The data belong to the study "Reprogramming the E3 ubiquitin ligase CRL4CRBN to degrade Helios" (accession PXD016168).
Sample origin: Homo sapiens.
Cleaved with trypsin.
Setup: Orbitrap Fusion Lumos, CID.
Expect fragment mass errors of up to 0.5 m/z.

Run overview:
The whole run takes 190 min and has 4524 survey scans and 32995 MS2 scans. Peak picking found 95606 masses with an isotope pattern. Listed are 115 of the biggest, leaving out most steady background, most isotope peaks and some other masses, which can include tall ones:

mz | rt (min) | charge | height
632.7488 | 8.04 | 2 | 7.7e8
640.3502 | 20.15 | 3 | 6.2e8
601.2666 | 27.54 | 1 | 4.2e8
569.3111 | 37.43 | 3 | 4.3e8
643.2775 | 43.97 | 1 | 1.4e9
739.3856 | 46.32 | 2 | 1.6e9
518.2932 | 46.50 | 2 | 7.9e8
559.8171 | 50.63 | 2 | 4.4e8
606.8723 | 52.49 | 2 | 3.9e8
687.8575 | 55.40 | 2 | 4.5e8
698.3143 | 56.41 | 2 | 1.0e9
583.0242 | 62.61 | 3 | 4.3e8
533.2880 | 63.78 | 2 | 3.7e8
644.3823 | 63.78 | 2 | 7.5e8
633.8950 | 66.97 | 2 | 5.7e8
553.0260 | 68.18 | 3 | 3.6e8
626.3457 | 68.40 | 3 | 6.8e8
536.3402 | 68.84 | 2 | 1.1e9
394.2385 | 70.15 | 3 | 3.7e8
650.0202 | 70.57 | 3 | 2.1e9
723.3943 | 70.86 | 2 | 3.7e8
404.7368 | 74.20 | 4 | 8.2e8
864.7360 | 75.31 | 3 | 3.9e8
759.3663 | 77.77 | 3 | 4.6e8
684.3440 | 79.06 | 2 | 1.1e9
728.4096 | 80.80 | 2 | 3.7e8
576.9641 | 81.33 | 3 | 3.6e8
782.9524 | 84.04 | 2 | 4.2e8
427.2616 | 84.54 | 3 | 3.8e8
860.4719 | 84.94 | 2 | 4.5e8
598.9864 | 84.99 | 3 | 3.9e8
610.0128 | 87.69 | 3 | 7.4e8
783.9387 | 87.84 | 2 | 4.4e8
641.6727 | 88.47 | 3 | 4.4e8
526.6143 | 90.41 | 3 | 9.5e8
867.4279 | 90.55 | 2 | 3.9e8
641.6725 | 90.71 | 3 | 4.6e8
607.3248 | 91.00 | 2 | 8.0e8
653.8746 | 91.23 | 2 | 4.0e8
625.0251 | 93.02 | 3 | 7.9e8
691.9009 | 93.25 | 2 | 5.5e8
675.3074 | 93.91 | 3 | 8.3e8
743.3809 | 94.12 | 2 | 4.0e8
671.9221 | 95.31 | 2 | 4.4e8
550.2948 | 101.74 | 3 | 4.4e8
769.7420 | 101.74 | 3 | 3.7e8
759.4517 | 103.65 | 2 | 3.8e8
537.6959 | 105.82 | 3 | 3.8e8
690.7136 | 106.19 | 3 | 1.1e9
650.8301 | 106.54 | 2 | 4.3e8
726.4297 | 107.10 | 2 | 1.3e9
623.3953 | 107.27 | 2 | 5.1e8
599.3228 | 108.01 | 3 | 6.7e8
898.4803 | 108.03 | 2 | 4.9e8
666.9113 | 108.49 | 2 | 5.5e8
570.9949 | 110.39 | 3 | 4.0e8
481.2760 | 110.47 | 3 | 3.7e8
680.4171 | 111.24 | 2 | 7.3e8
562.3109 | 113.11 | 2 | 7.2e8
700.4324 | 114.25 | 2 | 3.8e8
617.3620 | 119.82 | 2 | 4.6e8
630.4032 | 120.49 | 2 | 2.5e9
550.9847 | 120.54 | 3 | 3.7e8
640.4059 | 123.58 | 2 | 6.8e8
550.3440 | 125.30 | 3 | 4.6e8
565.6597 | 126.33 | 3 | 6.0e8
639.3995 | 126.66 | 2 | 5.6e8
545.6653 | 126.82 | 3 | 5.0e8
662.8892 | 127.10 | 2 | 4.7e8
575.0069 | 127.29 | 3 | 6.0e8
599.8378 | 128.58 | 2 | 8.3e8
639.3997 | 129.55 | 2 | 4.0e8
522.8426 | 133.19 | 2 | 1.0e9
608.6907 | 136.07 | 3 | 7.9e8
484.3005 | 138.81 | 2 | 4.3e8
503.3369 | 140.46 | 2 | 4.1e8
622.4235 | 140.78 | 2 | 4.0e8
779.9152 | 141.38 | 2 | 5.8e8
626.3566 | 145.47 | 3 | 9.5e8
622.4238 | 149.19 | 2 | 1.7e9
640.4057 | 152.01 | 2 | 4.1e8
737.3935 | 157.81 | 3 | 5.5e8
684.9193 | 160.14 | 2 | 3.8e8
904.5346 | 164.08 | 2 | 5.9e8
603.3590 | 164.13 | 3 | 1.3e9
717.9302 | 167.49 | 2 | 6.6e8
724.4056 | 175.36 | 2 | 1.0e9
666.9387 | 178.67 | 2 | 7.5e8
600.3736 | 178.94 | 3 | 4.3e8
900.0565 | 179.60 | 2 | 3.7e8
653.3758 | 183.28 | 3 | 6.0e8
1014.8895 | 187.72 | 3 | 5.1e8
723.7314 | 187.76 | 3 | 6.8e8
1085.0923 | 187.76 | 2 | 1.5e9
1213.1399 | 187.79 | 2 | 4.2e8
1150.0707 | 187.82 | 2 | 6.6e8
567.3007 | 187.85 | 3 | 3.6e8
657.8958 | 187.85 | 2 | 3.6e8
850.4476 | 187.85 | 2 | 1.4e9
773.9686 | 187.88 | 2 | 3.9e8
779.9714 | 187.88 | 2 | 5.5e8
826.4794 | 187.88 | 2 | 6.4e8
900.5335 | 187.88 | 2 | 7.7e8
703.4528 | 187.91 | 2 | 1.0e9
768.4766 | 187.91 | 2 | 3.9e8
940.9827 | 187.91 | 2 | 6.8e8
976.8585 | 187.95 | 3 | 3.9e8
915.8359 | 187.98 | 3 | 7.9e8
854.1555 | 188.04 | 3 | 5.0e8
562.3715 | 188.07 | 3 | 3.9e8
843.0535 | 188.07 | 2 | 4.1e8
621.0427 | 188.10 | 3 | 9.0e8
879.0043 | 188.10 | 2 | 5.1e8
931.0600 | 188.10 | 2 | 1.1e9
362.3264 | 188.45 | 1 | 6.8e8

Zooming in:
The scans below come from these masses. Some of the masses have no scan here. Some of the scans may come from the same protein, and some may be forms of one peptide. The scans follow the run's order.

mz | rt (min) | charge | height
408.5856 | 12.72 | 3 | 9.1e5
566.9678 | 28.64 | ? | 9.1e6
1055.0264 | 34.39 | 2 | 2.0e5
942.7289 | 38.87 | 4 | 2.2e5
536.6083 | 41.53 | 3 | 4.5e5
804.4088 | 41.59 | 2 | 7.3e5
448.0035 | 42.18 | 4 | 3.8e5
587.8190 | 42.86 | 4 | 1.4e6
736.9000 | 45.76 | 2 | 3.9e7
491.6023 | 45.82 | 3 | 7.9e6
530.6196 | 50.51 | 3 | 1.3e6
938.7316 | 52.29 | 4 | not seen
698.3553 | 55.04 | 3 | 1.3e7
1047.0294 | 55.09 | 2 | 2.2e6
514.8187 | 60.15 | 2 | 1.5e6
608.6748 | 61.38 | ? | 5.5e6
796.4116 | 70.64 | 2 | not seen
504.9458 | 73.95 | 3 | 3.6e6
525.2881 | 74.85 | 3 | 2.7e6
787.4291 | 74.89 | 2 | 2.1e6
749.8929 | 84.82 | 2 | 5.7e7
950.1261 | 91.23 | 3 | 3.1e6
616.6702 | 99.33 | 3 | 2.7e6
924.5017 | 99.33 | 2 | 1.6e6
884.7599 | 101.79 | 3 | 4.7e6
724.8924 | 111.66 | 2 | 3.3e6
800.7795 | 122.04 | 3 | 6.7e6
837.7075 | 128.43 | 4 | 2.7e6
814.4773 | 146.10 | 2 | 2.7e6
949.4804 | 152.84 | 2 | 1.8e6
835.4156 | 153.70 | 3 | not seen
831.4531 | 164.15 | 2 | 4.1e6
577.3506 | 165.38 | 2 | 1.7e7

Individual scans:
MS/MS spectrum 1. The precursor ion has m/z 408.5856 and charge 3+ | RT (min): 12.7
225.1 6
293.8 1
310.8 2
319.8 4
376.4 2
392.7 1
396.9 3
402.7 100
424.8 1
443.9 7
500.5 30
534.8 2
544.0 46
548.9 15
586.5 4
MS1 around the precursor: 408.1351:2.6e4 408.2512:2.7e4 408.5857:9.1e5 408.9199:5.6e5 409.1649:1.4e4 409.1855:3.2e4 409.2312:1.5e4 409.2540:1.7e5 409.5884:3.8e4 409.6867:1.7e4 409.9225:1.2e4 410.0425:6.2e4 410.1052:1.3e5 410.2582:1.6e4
Fragment ions:
* 376.4 = y1
* 586.5 = y3
* 443.9 = y6^2
* 500.5 = y7^2
* 544.0 = y8^2
* 225.1 = b2
* 319.8 = b6^2
* 534.8 = y8-18^2
* 310.8 = b6-18^2
* 402.7 = prec-18^3
Best match: HSLSGRPLK[TMT6plex] [0.99]

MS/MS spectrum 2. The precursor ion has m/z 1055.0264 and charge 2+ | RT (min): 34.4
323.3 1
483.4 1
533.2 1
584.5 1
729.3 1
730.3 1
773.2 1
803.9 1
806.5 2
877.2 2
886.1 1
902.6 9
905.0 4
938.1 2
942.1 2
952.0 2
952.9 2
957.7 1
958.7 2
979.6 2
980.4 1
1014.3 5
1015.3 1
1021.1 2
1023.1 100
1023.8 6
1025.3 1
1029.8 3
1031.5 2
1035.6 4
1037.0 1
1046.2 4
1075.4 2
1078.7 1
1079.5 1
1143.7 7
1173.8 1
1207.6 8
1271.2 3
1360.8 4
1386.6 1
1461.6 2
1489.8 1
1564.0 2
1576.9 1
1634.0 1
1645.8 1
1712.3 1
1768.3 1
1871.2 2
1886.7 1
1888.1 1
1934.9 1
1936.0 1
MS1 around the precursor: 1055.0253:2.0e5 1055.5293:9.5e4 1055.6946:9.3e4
Fragment ions:
* 902.6 = y9
* 1360.8 = y14
* 1207.6 = b10
* 1046.2 = prec-18^2
Best match: [TMT6plex]-GIM[Oxidation]TTGSGQEPGQSGTSLR [0.99]

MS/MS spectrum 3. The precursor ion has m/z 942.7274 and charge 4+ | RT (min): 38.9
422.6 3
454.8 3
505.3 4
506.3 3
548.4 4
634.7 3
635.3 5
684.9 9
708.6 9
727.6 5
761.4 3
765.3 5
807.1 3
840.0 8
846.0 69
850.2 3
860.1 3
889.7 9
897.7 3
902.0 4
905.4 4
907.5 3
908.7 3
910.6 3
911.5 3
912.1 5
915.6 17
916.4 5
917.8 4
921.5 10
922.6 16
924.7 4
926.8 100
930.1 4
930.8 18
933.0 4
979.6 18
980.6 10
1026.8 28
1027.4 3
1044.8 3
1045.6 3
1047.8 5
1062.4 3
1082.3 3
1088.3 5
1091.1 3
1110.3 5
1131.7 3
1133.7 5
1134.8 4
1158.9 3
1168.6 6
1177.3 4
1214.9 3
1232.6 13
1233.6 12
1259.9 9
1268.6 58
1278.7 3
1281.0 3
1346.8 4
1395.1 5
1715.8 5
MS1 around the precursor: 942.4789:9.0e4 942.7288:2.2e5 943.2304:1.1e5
Fragment ions:
* 915.6 = y6
* 1026.8 = y15^2
* 684.9 = y15^3
* 1062.4 = y16^2
* 708.6 = y16^3
* 1268.6 = y21^2
* 1346.8 = y23^2
* 930.8 = y24^3
* 635.3 = b3
* 979.6 = b7
* 1133.7 = b9
* 1232.6 = b10
* 907.5 = b17^2
* 897.7 = y6-18
* 1259.9 = y21-18^2
* 850.2 = b16-18^2
* 926.8 = b18-18^2
* 916.4 = y6 13C
* 980.6 = b7 13C
* 1134.8 = b9 13C
* 1233.6 = b10 13C
Best match: [TMT6plex]-M[Oxidation]EEESGAPGVPSGN[Deamidated]GAPGPK[TMT6plex]GEGERPAQNEK[TMT6plex] [0.15]; else [TMT6plex]-M[Oxidation]EEESGAPGVPSGNGAPGPK[TMT6plex]GEGERPAQN[Deamidated]EK[TMT6plex] [0.15]; else [TMT6plex]-M[Oxidation]EEESGAPGVPSGNGAPGPK[TMT6plex]GEGERPAQ[Deamidated]NEK[TMT6plex] [0.05]
The doubt is over which residue is modified.

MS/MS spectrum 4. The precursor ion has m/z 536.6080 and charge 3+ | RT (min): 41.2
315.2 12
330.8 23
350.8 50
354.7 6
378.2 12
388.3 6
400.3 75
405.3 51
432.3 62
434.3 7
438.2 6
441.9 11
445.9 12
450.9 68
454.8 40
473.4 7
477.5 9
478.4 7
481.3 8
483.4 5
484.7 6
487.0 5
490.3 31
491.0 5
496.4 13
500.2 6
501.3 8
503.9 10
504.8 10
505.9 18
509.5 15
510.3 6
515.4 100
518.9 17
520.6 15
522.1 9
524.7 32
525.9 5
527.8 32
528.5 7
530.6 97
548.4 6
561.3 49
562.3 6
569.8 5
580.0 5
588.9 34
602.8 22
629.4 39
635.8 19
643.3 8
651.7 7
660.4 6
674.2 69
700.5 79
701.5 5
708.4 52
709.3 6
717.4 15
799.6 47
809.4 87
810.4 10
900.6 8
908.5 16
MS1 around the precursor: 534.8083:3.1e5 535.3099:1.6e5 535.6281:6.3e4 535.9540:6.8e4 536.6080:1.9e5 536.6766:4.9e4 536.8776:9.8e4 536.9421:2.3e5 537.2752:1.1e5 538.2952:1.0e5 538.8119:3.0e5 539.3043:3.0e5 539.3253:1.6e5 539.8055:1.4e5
Fragment ions:
* 432.3 = y3
* 561.3 = y4
* 708.4 = y5
* 354.7 = y5^2
* 809.4 = y6
* 405.3 = y6^2
* 908.5 = y7
* 454.8 = y7^2
* 490.3 = y8^2
* 473.4 = b3
* 629.4 = b5
* 700.5 = b6
* 350.8 = b6^2
* 799.6 = b7
* 400.3 = b7^2
* 900.6 = b8
* 450.9 = b8^2
* 524.7 = b9^2
* 588.9 = b10^2
* 717.4 = b12^2
* 445.9 = y7-18^2
* 441.9 = b8-18^2
* 515.4 = b9-18^2
* 580.0 = b10-18^2
* 562.3 = y4 13C
* 701.5 = b6 13C
* 709.3 = y5 13C
* 810.4 = y6 13C
Best match: [TMT6plex]-SGVGVAVTM[Oxidation]EPC[Carbamidomethyl]R [0.99]

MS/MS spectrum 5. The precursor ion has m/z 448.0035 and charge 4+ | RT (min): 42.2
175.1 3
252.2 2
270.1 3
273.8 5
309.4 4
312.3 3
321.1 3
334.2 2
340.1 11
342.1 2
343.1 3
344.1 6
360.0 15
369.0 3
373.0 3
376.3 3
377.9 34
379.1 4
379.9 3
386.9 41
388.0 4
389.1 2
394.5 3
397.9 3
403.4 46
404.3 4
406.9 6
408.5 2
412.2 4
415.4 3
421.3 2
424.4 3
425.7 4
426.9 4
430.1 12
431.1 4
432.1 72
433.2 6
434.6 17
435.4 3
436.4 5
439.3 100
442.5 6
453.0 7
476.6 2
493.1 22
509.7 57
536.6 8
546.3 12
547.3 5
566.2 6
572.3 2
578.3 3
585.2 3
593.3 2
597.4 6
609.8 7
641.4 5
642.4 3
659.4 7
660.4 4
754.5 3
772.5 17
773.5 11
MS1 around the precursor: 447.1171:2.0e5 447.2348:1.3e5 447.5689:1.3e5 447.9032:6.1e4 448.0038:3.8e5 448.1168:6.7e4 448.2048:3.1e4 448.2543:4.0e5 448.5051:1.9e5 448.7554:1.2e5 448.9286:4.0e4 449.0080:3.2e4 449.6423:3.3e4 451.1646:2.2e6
Fragment ions:
* 175.1 = y1
* 312.3 = y2
* 546.3 = y4
* 360.0 = y6^2
* 403.4 = y7^2
* 509.7 = y9^2
* 340.1 = y9^3
* 377.9 = y10^3
* 572.3 = b4
* 659.4 = b5
* 772.5 = b6
* 386.9 = b6^2
* 493.1 = b8^2
* 536.6 = b9^2
* 434.6 = b7-18^2
* 547.3 = y4 13C
* 773.5 = b6 13C
Best match: [TMT6plex]-GTPSSLLVSTAPHHR [0.99]

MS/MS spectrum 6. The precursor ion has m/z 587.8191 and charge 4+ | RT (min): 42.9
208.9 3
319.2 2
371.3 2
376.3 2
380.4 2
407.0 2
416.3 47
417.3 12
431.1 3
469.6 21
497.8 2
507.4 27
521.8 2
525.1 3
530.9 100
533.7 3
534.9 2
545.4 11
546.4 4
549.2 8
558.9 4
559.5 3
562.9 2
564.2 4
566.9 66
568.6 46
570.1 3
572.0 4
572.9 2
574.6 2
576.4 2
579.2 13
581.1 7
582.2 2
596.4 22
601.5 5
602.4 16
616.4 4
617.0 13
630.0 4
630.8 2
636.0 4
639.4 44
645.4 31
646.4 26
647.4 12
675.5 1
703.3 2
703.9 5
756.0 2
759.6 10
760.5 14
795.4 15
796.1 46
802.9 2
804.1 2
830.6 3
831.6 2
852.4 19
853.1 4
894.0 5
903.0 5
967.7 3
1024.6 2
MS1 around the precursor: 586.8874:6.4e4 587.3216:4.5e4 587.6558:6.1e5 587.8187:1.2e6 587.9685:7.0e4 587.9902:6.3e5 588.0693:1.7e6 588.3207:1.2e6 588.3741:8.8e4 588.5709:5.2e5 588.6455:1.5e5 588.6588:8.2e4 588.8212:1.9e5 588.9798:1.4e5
Fragment ions:
* 416.3 = y4
* 208.9 = y4^2
* 545.4 = y5
* 759.6 = y7
* 830.6 = y8
* 675.5 = b5
* 469.6 = b11^3
* 507.4 = b12^3
* 795.4 = b13^2
* 530.9 = b13^3
* 852.4 = b14^2
* 568.6 = b14^3
* 602.4 = b15^3
* 645.4 = b16^3
* 417.3 = y4 13C
* 546.4 = y5 13C
* 831.6 = y8 13C
Best match: [TMT6plex]-VTSTGPHRPQDLALTEPSGR [0.99]

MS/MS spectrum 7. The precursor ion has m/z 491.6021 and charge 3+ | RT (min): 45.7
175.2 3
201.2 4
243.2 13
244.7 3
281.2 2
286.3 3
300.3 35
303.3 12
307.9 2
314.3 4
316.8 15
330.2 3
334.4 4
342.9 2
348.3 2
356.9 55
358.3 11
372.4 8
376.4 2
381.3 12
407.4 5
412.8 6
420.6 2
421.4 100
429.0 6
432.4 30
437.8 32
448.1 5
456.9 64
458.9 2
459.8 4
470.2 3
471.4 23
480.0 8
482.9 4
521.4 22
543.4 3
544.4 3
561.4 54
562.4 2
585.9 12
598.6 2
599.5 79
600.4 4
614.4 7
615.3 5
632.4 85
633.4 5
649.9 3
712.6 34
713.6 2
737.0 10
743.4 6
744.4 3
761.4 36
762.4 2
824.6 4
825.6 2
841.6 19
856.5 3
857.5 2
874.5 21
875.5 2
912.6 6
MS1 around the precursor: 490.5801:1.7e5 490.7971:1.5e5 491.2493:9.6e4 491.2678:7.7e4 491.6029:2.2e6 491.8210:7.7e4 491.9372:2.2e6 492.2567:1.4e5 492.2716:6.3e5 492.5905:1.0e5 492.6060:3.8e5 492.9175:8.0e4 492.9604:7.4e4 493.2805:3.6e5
Fragment ions:
* 175.2 = y1
* 303.3 = y2
* 432.4 = y3
* 561.4 = y4
* 281.2 = y4^2
* 632.4 = y5
* 316.8 = y5^2
* 761.4 = y6
* 381.3 = y6^2
* 874.5 = y7
* 437.8 = y7^2
* 358.3 = b1
* 471.4 = b2
* 599.5 = b3
* 300.3 = b3^2
* 712.6 = b4
* 356.9 = b4^2
* 841.6 = b5
* 421.4 = b5^2
* 912.6 = b6
* 456.9 = b6^2
* 521.4 = b7^2
* 585.9 = b8^2
* 649.9 = b9^2
* 543.4 = y4-18
* 544.4 = y4-17
* 614.4 = y5-18
* 743.4 = y6-18
* 372.4 = y6-18^2
* 856.5 = y7-18
* 824.6 = b5-17
* 330.2 = a1
* 562.4 = y4 13C
* 600.4 = b3 13C
* 633.4 = y5 13C
* 713.6 = b4 13C
* 762.4 = y6 13C
* 825.6 = b5-17 13C
* 875.5 = y7 13C
Best match: [TMT6plex]-QLQLEAEEQR [0.99]

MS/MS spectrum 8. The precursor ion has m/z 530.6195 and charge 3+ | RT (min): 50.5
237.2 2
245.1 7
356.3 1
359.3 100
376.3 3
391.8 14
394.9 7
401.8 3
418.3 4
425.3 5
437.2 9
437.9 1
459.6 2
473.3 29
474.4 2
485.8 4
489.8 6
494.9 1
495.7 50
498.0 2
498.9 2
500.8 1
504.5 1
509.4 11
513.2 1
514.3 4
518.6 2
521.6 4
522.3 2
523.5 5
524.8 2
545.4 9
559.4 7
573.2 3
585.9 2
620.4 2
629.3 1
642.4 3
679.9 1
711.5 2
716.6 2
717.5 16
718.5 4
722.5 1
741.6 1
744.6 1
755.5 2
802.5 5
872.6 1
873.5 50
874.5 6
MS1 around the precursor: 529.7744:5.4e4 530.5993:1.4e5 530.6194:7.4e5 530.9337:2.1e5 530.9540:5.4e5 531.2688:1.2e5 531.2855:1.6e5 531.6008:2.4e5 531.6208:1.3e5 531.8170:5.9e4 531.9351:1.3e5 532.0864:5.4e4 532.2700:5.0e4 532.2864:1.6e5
Fragment ions:
* 376.3 = y1
* 473.3 = y2
* 717.5 = y4
* 394.9 = y5^2
* 523.5 = y7^2
* 545.4 = b3
* 642.4 = b4
* 802.5 = b5
* 401.8 = b5^2
* 873.5 = b6
* 437.2 = b6^2
* 485.8 = b7^2
* 559.4 = b8^2
* 418.3 = a2
* 359.3 = y4^2 or y1-17
* 474.4 = y2 13C
* 718.5 = y4 13C
* 874.5 = b6 13C
Best match: [TMT6plex]-SEVPC[Carbamidomethyl]APM[Oxidation]PK[TMT6plex] [0.99]

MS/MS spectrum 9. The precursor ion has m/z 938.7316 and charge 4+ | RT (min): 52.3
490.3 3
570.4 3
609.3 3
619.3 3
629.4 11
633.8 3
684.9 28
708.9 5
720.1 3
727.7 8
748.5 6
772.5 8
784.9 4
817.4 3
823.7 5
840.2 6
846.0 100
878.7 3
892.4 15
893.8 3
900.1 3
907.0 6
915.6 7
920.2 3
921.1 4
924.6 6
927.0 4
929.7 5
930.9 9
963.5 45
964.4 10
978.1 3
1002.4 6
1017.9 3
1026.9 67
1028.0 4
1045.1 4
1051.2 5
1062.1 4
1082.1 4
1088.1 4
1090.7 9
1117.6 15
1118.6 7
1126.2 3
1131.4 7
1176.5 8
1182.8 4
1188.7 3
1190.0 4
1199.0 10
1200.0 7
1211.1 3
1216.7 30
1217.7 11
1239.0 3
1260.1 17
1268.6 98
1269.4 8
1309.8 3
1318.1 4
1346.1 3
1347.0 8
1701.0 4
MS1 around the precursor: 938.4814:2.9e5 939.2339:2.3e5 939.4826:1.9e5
Fragment ions:
* 915.6 = y6
* 629.4 = y9^2
* 978.1 = y14^2
* 1026.9 = y15^2
* 1062.1 = y16^2
* 1090.7 = y17^2
* 727.7 = y17^3
* 1268.6 = y21^2
* 846.0 = y21^3
* 490.3 = b2
* 619.3 = b3
* 748.5 = b4
* 892.4 = b6
* 963.5 = b7
* 1117.6 = b9
* 1216.7 = b10
* 1182.8 = y8-18
* 1260.1 = y21-17^2
* 817.4 = b5-18
* 1188.7 = a10
* 684.9 = y15^3 or y10-18^2
* 964.4 = b7 13C
* 1118.6 = b9 13C
* 1217.7 = b10 13C
Best match: [TMT6plex]-MEEESGAPGVPSGNGAPGPK[TMT6plex]GEGERPAQNEK[TMT6plex] selected as M+1 [0.90]; else [TMT6plex]-MEEESGAPGVPSGN[Deamidated]GAPGPK[TMT6plex]GEGERPAQNEK[TMT6plex] [0.10]
Either deamidation, or the instrument picked a heavier isotope.

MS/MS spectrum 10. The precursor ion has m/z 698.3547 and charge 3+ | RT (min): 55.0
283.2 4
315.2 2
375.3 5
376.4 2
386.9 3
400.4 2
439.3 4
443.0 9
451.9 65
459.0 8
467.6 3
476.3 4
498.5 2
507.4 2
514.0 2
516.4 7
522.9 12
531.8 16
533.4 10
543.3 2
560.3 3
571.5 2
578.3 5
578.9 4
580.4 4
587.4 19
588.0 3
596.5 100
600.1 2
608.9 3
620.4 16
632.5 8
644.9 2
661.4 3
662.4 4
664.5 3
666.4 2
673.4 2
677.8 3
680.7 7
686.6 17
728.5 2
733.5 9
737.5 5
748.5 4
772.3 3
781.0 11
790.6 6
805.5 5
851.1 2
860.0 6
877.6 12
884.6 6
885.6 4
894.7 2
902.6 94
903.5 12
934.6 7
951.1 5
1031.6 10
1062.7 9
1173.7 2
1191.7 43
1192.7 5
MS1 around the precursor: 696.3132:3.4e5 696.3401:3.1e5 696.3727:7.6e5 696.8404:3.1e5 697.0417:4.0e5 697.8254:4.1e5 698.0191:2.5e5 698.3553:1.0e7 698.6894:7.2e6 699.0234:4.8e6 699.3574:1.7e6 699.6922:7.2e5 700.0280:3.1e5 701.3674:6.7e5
Fragment ions:
* 375.3 = y3
* 476.3 = y4
* 533.4 = y5
* 620.4 = y6
* 748.5 = y7
* 805.5 = y8
* 902.6 = y9
* 451.9 = y9^2
* 1031.6 = y10
* 580.4 = y11^2
* 608.9 = y12^2
* 400.4 = b2
* 632.5 = b4
* 733.5 = b5
* 790.6 = b6
* 877.6 = b7
* 934.6 = b8
* 1062.7 = b9
* 531.8 = b9^2
* 1191.7 = b10
* 596.5 = b10^2
* 644.9 = b11^2
* 673.4 = b12^2
* 737.5 = b13^2
* 781.0 = b14^2
* 860.0 = b16^2
* 884.6 = y9-18
* 443.0 = y9-18^2
* 522.9 = b9-18^2
* 1173.7 = b10-18
* 587.4 = b10-18^2
* 376.4 = y3 13C
* 1192.7 = b10 13C
Best match: [TMT6plex]-GIMTTGSGQEPGQSGTSLR [0.99]

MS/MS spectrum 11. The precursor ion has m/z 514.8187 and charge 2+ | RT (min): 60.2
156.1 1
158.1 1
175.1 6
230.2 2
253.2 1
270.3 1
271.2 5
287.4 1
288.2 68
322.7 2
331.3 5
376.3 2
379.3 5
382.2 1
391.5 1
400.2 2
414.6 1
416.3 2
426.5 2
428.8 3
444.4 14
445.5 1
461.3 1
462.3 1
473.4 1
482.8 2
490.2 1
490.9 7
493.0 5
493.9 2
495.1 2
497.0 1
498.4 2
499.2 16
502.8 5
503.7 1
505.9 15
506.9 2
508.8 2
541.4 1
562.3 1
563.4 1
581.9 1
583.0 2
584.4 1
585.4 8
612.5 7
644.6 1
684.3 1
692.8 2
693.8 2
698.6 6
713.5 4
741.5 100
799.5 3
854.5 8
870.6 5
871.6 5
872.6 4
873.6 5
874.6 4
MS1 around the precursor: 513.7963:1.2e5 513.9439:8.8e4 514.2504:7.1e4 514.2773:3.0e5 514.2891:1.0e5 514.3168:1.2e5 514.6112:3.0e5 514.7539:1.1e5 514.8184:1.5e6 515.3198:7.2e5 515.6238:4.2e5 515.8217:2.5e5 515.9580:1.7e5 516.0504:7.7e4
Fragment ions:
* 175.1 = y1
* 288.2 = y2
* 585.4 = y5
* 698.6 = y6
* 331.3 = b1
* 444.4 = b2
* 612.5 = b4
* 741.5 = b5
* 854.5 = b6
* 271.2 = y2-17
* 400.2 = y3-17
* 416.3 = a2
* 713.5 = a5
* 505.9 = prec-18^2
* 445.5 = b2 13C
Best match: [TMT6plex]-TLPAELR [0.99]

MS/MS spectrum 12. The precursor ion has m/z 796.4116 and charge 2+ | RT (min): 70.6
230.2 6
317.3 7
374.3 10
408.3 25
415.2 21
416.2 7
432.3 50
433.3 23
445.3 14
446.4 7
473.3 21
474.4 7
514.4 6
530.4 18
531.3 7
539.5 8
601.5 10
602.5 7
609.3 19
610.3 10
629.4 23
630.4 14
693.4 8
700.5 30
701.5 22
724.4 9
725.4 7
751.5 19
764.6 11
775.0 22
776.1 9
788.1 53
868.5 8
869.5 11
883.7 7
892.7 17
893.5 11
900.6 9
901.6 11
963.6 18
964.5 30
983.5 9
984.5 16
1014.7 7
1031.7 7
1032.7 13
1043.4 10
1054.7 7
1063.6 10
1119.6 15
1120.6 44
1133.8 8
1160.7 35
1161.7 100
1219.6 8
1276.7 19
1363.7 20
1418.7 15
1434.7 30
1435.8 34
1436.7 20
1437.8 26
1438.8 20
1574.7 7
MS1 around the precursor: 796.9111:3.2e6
Against scan 4, the neutral mass is about 15.99 Da lighter. Recurring here: scan 4's b3, b5, b6, b8 and y3.
Fragment ions:
* 432.3 = y3
* 963.6 = y8
* 1119.6 = y10
* 317.3 = b1
* 374.3 = b2
* 473.3 = b3
* 530.4 = b4
* 629.4 = b5
* 700.5 = b6
* 900.6 = b8
* 1031.7 = b9
* 1160.7 = b10
* 415.2 = y3-17
* 445.3 = a3
* 601.5 = a5
* 416.2 = y3-17 13C
* 474.4 = b3 13C
* 531.3 = b4 13C
Best match: [TMT6plex]-SGVGVAVTMEPC[Carbamidomethyl]R [0.99]

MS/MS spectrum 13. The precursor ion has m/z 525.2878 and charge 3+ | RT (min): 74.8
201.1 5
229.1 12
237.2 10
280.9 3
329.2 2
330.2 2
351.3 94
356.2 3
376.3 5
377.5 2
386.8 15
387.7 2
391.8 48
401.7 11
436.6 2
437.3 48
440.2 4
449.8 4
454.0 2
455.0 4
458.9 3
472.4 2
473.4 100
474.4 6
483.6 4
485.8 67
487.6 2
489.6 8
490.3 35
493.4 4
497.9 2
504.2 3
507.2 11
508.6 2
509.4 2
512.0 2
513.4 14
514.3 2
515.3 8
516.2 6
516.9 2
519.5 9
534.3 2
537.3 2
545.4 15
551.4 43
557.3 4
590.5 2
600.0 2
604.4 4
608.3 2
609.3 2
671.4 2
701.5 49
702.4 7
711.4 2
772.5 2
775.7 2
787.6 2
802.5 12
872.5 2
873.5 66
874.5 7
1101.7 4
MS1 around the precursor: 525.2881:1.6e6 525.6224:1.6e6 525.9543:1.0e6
Against scan 8, this peptide measures about 16.00 Da lighter. Shared peaks include that scan's b3, b5, b5^2, b6, b6^2, b7^2, y1 and y2. Shifted by that mass, divided by the ion's charge: that scan's b8^2 to 551.4, y4 to 701.5, y5^2 to 386.8, y7^2 to 515.3.
Fragment ions:
* 376.3 = y1
* 473.4 = y2
* 237.2 = y2^2
* 604.4 = y3
* 701.5 = y4
* 351.3 = y4^2
* 772.5 = y5
* 386.8 = y5^2
* 515.3 = y7^2
* 545.4 = b3
* 802.5 = b5
* 401.7 = b5^2
* 873.5 = b6
* 437.3 = b6^2
* 485.8 = b7^2
* 1101.7 = b8
* 551.4 = b8^2
* 519.5 = prec-18^3
* 474.4 = y2 13C
* 702.4 = y4 13C
* 874.5 = b6 13C
Best match: [TMT6plex]-SEVPC[Carbamidomethyl]APMPK[TMT6plex] [0.99]

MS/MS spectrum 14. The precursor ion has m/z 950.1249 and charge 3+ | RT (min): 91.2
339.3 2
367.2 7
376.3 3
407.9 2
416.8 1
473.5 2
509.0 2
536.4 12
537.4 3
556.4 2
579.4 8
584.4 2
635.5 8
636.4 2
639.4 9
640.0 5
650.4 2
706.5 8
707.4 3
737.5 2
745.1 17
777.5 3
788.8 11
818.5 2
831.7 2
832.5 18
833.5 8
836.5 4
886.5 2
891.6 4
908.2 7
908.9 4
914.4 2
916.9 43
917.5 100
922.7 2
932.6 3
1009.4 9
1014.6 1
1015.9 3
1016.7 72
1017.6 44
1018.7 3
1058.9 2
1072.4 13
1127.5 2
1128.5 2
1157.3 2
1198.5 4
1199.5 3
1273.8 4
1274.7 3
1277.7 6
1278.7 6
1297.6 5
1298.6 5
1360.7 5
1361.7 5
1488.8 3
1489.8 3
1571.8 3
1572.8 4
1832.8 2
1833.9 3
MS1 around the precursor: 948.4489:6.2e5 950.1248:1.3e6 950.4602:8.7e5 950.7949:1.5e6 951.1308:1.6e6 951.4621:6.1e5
Fragment ions:
* 376.3 = y1
* 536.4 = y2
* 635.5 = y3
* 706.5 = y4
* 777.5 = y5
* 891.6 = y6
* 1277.7 = y9
* 639.4 = y9^2
* 1488.8 = y11
* 745.1 = y11^2
* 788.8 = y12^2
* 1832.8 = y14
* 916.9 = y14^2
* 1009.4 = y16^2
* 832.5 = b5
* 1016.7 = b7
* 1273.8 = b9
* 1360.7 = b10
* 1571.8 = b12
* 1072.4 = b17^2
* 1157.3 = b19^2
* 537.4 = y2 13C
* 636.4 = y3 13C
* 707.4 = y4 13C
* 833.5 = b5 13C
* 1017.6 = b7 13C
* 1274.7 = b9 13C
* 1278.7 = y9 13C
* 1361.7 = b10 13C
* 1489.8 = y11 13C
Best match: [TMT6plex]-NC[Carbamidomethyl]QTVLAPC[Carbamidomethyl]SPNPC[Carbamidomethyl]ENAAVC[Carbamidomethyl]K[TMT6plex] [0.99]

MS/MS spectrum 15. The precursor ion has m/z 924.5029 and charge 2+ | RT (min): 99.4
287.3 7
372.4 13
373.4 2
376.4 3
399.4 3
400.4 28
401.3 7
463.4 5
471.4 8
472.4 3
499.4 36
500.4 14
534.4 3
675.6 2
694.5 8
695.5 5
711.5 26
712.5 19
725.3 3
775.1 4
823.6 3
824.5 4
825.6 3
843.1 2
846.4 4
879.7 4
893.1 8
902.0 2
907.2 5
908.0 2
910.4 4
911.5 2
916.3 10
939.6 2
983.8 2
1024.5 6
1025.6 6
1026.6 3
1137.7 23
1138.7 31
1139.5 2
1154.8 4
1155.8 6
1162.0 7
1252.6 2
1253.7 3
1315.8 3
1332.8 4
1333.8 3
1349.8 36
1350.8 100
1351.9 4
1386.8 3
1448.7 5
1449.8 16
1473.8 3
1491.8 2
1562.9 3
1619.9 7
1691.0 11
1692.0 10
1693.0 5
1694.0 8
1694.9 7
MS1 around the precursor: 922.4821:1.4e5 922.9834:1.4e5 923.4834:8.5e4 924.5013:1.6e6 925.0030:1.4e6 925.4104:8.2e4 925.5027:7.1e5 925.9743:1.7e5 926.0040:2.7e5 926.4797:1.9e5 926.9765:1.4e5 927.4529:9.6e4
Fragment ions:
* 376.4 = y1
* 463.4 = y2
* 534.4 = y3
* 694.5 = y4
* 823.6 = y5
* 910.4 = y6
* 1024.5 = y7
* 1349.8 = y10
* 675.6 = y10^2
* 1448.7 = y11
* 287.3 = b1
* 400.4 = b2
* 499.4 = b3
* 711.5 = b5
* 824.5 = b6
* 1025.6 = b8
* 1154.8 = b9
* 1332.8 = y10-17
* 372.4 = a2
* 471.4 = a3
* 1137.7 = y8 or b9-17
* 401.3 = b2 13C
* 500.4 = b3 13C
* 911.5 = y6 13C
* 1026.6 = b8 13C
* 1333.8 = y10-17 13C
Best match: [TMT6plex]-GIVPDLNSEC[Carbamidomethyl]ASK[TMT6plex] [0.99]

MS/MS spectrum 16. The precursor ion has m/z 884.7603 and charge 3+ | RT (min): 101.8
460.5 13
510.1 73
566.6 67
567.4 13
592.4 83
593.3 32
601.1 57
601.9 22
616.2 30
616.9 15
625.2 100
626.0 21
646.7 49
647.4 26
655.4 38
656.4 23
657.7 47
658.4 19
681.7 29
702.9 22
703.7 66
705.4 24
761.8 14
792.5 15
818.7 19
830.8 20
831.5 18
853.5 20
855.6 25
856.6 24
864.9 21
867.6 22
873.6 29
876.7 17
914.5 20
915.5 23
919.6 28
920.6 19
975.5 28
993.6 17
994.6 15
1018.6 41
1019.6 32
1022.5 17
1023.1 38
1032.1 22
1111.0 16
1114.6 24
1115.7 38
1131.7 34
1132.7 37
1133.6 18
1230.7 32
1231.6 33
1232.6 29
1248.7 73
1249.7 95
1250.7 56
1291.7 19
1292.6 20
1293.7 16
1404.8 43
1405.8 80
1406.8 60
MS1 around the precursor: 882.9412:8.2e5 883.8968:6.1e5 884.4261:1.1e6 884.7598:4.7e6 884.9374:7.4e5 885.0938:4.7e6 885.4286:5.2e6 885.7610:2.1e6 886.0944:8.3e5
Fragment ions:
* 592.4 = y6
* 705.4 = y7
* 792.5 = y8
* 993.6 = y10
* 1248.7 = y13
* 625.2 = y13^2
* 681.7 = y14^2
* 761.8 = y15^2
* 867.6 = y17^2
* 919.6 = b6
* 1018.6 = b7
* 1131.7 = b8
* 1291.7 = b9
* 1404.8 = b10
* 830.8 = b13^2
* 567.4 = y12-18^2
* 1114.6 = b8-17
* 593.3 = y6 13C
* 920.6 = b6 13C
* 1019.6 = b7 13C
Best match: [TMT6plex]-ESEESQVIC[Carbamidomethyl]LPGTSNSIGTGDSR [0.90]

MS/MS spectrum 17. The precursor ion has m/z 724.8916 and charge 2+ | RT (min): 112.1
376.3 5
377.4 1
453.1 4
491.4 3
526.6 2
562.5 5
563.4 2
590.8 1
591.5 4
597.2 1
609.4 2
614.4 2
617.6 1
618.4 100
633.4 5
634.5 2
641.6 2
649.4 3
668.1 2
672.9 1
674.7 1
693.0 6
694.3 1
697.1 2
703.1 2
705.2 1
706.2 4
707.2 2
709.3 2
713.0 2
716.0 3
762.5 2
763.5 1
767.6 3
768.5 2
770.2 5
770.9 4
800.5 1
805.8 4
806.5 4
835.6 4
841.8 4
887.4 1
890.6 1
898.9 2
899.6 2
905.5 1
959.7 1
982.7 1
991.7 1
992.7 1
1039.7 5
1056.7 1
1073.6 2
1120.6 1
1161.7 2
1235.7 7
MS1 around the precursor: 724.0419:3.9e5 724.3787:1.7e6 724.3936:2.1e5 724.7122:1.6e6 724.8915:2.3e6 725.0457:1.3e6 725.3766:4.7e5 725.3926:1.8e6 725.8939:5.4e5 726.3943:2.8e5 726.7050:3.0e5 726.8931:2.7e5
Fragment ions:
* 376.3 = y1
* 562.5 = y2
* 649.4 = y3
* 835.6 = y5
* 1039.7 = y7
* 1235.7 = y9
* 618.4 = y9^2
* 614.4 = b6
* 1073.6 = b10
* 716.0 = prec-18^2
* 377.4 = y1 13C
* 563.4 = y2 13C
Best match: NVPVGFGESWK[TMT6plex] [0.99]

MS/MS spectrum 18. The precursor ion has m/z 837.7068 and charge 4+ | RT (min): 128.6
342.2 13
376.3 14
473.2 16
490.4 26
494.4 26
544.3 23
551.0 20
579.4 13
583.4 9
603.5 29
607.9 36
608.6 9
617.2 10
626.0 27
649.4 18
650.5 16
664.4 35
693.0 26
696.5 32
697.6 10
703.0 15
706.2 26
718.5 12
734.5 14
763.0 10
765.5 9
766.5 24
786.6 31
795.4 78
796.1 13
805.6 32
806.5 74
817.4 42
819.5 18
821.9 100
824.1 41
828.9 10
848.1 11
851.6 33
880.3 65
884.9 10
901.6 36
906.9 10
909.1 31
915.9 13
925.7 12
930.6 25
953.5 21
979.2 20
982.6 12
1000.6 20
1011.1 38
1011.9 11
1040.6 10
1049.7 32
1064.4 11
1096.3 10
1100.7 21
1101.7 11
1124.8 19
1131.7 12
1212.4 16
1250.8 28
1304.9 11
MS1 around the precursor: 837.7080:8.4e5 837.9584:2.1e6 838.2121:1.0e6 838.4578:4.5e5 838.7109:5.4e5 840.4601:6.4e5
Fragment ions:
* 376.3 = y1
* 490.4 = y2
* 603.5 = y3
* 925.7 = y6
* 1040.6 = y7
* 1250.8 = y9
* 626.0 = y9^2
* 718.5 = y11^2
* 824.1 = y14^2
* 909.1 = y16^2
* 982.6 = y17^2
* 1011.1 = y18^2
* 1096.3 = y20^2
* 1124.8 = y21^2
* 583.4 = b3
* 696.5 = b4
* 930.6 = b6
* 494.4 = b7^2
* 1100.7 = b8
* 551.0 = b8^2
* 579.4 = b9^2
* 607.9 = b10^2
* 664.4 = b11^2
* 693.0 = b12^2
* 766.5 = b13^2
* 795.4 = b14^2
* 851.6 = b15^2
* 880.3 = b16^2
* 1049.7 = b20^2
* 1212.4 = b23^2
* 1304.9 = b25^2
* 697.6 = b4 13C
* 1101.7 = b8 13C
Best match: [TMT6plex]-PQQLPHGLGGIGM[Oxidation]GLGPGGQPIDANHLNK[TMT6plex] [0.99]

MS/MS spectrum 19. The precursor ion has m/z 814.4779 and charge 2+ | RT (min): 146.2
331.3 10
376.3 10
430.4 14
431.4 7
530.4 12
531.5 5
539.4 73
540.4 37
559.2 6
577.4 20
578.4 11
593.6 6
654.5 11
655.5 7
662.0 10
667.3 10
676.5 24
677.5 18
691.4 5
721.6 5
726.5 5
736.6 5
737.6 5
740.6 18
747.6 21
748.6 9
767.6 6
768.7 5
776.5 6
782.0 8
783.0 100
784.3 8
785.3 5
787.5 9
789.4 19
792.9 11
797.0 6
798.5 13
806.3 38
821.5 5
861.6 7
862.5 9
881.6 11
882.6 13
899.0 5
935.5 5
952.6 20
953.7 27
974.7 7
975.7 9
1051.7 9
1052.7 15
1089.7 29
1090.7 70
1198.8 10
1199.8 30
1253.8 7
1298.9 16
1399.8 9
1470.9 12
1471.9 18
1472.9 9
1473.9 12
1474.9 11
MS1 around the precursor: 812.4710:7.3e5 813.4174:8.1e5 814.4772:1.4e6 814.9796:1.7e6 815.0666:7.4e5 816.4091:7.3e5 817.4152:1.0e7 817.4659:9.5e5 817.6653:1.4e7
Fragment ions:
* 376.3 = y1
* 539.4 = y2
* 654.5 = y3
* 767.6 = y4
* 881.6 = y5
* 952.6 = y6
* 1051.7 = y7
* 1198.8 = y8
* 331.3 = b1
* 430.4 = b2
* 577.4 = b3
* 676.5 = b4
* 747.6 = b5
* 861.6 = b6
* 974.7 = b7
* 1089.7 = b8
* 935.5 = y6-17
* 748.6 = b5 13C
Best match: [TMT6plex]-TVFVANLDYK[TMT6plex] [0.99]

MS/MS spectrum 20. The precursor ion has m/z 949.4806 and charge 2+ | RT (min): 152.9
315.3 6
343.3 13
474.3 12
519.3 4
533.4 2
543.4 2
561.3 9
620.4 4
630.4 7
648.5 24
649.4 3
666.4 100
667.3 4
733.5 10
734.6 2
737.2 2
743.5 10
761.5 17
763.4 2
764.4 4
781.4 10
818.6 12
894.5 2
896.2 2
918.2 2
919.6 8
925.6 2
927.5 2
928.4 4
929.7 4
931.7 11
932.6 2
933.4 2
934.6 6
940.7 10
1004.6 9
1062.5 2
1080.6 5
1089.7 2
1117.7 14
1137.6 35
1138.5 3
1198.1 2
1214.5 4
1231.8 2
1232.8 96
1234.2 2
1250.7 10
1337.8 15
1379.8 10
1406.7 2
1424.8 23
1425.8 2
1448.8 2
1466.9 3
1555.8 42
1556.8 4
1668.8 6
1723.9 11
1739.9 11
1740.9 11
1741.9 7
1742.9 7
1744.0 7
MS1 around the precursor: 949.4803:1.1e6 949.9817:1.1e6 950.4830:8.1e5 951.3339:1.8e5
Fragment ions:
* 519.3 = y4
* 666.4 = y5
* 781.4 = y6
* 894.5 = y7
* 1080.6 = y9
* 1137.6 = y10
* 1250.7 = y11
* 1337.8 = y12
* 1424.8 = y13
* 1555.8 = y14
* 343.3 = b1
* 474.3 = b2
* 561.3 = b3
* 648.5 = b4
* 761.5 = b5
* 818.6 = b6
* 1004.6 = b8
* 1117.7 = b9
* 1232.8 = b10
* 1379.8 = b11
* 1466.9 = b12
* 1723.9 = b14
* 763.4 = y6-18
* 764.4 = y6-17
* 934.6 = y8-17
* 1062.5 = y9-18
* 543.4 = b3-18
* 630.4 = b4-18
* 743.5 = b5-18
* 929.7 = b7-18
* 1448.8 = b12-18
* 315.3 = a1
* 533.4 = a3
* 620.4 = a4
* 733.5 = a5
* 919.6 = a7
* 1089.7 = a9
* 940.7 = prec-18^2
* 667.3 = y5 13C
* 1138.5 = y10 13C
* 1425.8 = y13 13C
* 1556.8 = y14 13C
Best match: [TMT6plex]-IMSSIGEGIDFSQER [0.99]

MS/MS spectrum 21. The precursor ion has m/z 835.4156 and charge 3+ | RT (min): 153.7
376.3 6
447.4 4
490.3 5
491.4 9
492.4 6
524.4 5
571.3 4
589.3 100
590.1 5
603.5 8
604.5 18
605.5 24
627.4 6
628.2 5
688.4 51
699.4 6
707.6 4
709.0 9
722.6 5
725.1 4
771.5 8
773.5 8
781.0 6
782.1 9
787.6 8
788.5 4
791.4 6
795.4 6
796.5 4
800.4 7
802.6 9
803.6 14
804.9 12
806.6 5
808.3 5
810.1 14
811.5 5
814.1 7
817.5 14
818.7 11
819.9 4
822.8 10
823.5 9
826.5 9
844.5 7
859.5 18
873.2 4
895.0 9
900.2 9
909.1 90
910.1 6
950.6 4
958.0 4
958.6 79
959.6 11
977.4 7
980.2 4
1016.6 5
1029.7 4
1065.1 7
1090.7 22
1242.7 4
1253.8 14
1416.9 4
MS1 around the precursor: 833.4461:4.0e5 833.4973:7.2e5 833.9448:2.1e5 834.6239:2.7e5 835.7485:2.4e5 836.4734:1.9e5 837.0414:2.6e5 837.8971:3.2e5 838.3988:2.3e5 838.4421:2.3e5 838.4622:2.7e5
Fragment ions:
* 589.3 = y5
* 688.4 = y6
* 787.6 = y7
* 844.5 = y8
* 524.4 = b5
* 977.4 = b9
* 1090.7 = b10
* 1253.8 = b11
* 627.4 = b11^2
* 1416.9 = b12
* 709.0 = b12^2
* 773.5 = b13^2
* 859.5 = b15^2
* 909.1 = b16^2
* 958.6 = b17^2
* 571.3 = y5-18
* 826.5 = y8-18
* 603.5 = b6-18
* 604.5 = b6-17
* 900.2 = b16-18^2
* 788.5 = y7 13C
Best match: QLGPQPQDIIYYEDGVVPTTDR [0.99]

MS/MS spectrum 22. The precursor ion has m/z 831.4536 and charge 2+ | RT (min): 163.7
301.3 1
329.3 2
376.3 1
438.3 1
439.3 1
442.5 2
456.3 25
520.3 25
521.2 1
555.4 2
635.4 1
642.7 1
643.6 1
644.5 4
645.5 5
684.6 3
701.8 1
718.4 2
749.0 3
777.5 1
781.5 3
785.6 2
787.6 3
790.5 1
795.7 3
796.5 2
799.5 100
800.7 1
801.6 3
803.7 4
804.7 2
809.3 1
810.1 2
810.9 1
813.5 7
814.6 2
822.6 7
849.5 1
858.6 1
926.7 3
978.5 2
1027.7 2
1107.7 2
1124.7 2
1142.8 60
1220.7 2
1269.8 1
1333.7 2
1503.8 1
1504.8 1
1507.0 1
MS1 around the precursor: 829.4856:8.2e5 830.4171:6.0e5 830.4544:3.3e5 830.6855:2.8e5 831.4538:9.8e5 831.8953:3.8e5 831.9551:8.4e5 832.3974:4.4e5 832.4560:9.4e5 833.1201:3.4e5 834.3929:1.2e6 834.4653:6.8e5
Fragment ions:
* 520.3 = y4
* 635.4 = y5
* 1333.7 = y11
* 329.3 = b1
* 555.4 = b3
* 684.6 = b4
* 813.5 = b5
* 926.7 = b6
* 1027.7 = b7
* 1142.8 = b8
* 718.4 = y6-18
* 795.7 = b5-18
* 1124.7 = b8-18
* 785.6 = a5
* 822.6 = prec-18^2
* 521.2 = y4 13C
* 796.5 = b5-18 13C
* 814.6 = b5 13C
Best match: [TMT6plex]-VLLEELTDPTM[Oxidation]R [0.99]

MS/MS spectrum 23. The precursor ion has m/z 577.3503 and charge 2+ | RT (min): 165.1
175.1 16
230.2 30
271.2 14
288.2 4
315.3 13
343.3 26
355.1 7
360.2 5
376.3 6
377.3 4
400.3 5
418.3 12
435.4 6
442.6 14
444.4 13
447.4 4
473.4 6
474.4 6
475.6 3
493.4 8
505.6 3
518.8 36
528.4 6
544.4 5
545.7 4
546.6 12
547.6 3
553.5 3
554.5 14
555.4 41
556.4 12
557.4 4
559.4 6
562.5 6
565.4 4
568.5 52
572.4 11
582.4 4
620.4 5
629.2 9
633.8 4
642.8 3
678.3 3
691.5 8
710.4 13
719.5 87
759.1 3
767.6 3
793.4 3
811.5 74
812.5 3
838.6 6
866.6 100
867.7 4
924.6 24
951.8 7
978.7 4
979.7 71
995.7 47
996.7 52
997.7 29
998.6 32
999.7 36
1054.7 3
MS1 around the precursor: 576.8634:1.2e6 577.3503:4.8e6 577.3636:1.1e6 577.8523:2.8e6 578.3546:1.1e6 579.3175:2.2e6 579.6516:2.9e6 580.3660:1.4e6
Fragment ions:
* 175.1 = y1
* 288.2 = y2
* 435.4 = y3
* 582.4 = y4
* 710.4 = y5
* 811.5 = y6
* 343.3 = b1
* 444.4 = b2
* 572.4 = b3
* 719.5 = b4
* 866.6 = b5
* 979.7 = b6
* 271.2 = y2-17
* 418.3 = y3-17
* 565.4 = y4-17
* 554.5 = b3-18
* 555.4 = b3-17
* 315.3 = a1
* 544.4 = a3
* 691.5 = a4
* 838.6 = a5
* 568.5 = prec-18^2
* 556.4 = b3-17 13C
* 812.5 = y6 13C
* 867.7 = b5 13C
Best match: [TMT6plex]-LTQFFLR [0.99]

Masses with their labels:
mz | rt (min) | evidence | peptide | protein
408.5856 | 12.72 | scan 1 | HSLSGRPLK[TMT6plex] | HNRNPM
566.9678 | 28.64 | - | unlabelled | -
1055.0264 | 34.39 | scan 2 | [TMT6plex]-GIM[Oxidation]TTGSGQEPGQSGTSLR | PARP10
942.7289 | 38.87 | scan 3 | [TMT6plex]-M[Oxidation]EEESGAPGVPSGN[Deamidated]GAPGPK[TMT6plex]GEGERPAQNEK[TMT6plex] (only a guess) | HNRNPM, if the peptide is right
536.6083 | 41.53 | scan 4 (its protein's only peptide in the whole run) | [TMT6plex]-SGVGVAVTM[Oxidation]EPC[Carbamidomethyl]R | KEAP1 (rests on one peptide)
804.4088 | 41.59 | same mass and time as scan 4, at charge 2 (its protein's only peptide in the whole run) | [TMT6plex]-SGVGVAVTM[Oxidation]EPC[Carbamidomethyl]R | KEAP1 (rests on one peptide)
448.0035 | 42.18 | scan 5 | [TMT6plex]-GTPSSLLVSTAPHHR | SBF1
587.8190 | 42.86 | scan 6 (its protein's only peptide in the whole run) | [TMT6plex]-VTSTGPHRPQDLALTEPSGR | ITPKB (rests on one peptide)
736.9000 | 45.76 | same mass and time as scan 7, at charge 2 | [TMT6plex]-QLQLEAEEQR | LRRC47
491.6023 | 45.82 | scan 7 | [TMT6plex]-QLQLEAEEQR | LRRC47
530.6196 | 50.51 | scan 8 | [TMT6plex]-SEVPC[Carbamidomethyl]APM[Oxidation]PK[TMT6plex] | POP1
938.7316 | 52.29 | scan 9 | [TMT6plex]-MEEESGAPGVPSGNGAPGPK[TMT6plex]GEGERPAQNEK[TMT6plex] selected as M+1 | HNRNPM
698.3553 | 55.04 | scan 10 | [TMT6plex]-GIMTTGSGQEPGQSGTSLR | PARP10
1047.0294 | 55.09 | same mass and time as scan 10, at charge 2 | [TMT6plex]-GIMTTGSGQEPGQSGTSLR | PARP10
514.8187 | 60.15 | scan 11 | [TMT6plex]-TLPAELR | PARP10
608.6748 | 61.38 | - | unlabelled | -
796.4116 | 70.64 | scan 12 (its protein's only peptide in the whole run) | [TMT6plex]-SGVGVAVTMEPC[Carbamidomethyl]R | KEAP1 (rests on one peptide)
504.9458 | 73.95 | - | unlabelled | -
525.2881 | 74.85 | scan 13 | [TMT6plex]-SEVPC[Carbamidomethyl]APMPK[TMT6plex] | POP1
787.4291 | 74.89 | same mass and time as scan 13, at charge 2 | [TMT6plex]-SEVPC[Carbamidomethyl]APMPK[TMT6plex] | POP1
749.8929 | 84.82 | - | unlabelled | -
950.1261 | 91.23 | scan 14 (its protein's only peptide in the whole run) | [TMT6plex]-NC[Carbamidomethyl]QTVLAPC[Carbamidomethyl]SPNPC[Carbamidomethyl]ENAAVC[Carbamidomethyl]K[TMT6plex] | NOTCH2 (rests on one peptide)
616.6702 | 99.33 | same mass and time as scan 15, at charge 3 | [TMT6plex]-GIVPDLNSEC[Carbamidomethyl]ASK[TMT6plex] | CEP192
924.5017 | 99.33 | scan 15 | [TMT6plex]-GIVPDLNSEC[Carbamidomethyl]ASK[TMT6plex] | CEP192
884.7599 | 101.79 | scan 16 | [TMT6plex]-ESEESQVIC[Carbamidomethyl]LPGTSNSIGTGDSR | CEP192
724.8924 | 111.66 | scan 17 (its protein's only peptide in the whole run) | NVPVGFGESWK[TMT6plex] | UNG (rests on one peptide)
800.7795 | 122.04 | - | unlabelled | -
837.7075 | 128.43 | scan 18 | [TMT6plex]-PQQLPHGLGGIGM[Oxidation]GLGPGGQPIDANHLNK[TMT6plex] | HNRNPM
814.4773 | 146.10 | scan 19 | [TMT6plex]-TVFVANLDYK[TMT6plex] | HNRNPM
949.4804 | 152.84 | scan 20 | [TMT6plex]-IMSSIGEGIDFSQER | ANKS1A
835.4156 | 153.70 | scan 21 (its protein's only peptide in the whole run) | QLGPQPQDIIYYEDGVVPTTDR | CD7 (rests on one peptide)
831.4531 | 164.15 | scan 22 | [TMT6plex]-VLLEELTDPTM[Oxidation]R | ANKS1A
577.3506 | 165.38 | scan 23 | [TMT6plex]-LTQFFLR | PASK

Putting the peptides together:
- Scans 1, 9, 18 and 19: 4 peptides of Heterogeneous nuclear ribonucleoprotein M (HNRNPM, P52272). These scans cover residues 18-48, 135-143, 205-214 and 294-322 of its 730 residues. Scan 3 may belong here too.
- Scans 2, 10 and 11: 2 peptides of Protein mono-ADP-ribosyltransferase PARP10 (PARP10, Q53GL7). These scans cover residues 318-336 and 745-751 of its 1025 residues.
- Scans 15 and 16: 2 peptides of Centrosomal protein of 192 kDa (CEP192, Q8TEP8). These scans cover residues 296-318 and 343-355 of its 2537 residues.
- Scans 20 and 22: 2 peptides of Ankyrin repeat and SAM domain-containing protein 1A (ANKS1A, Q92625). These scans cover residues 167-178 and 674-688 of its 1134 residues.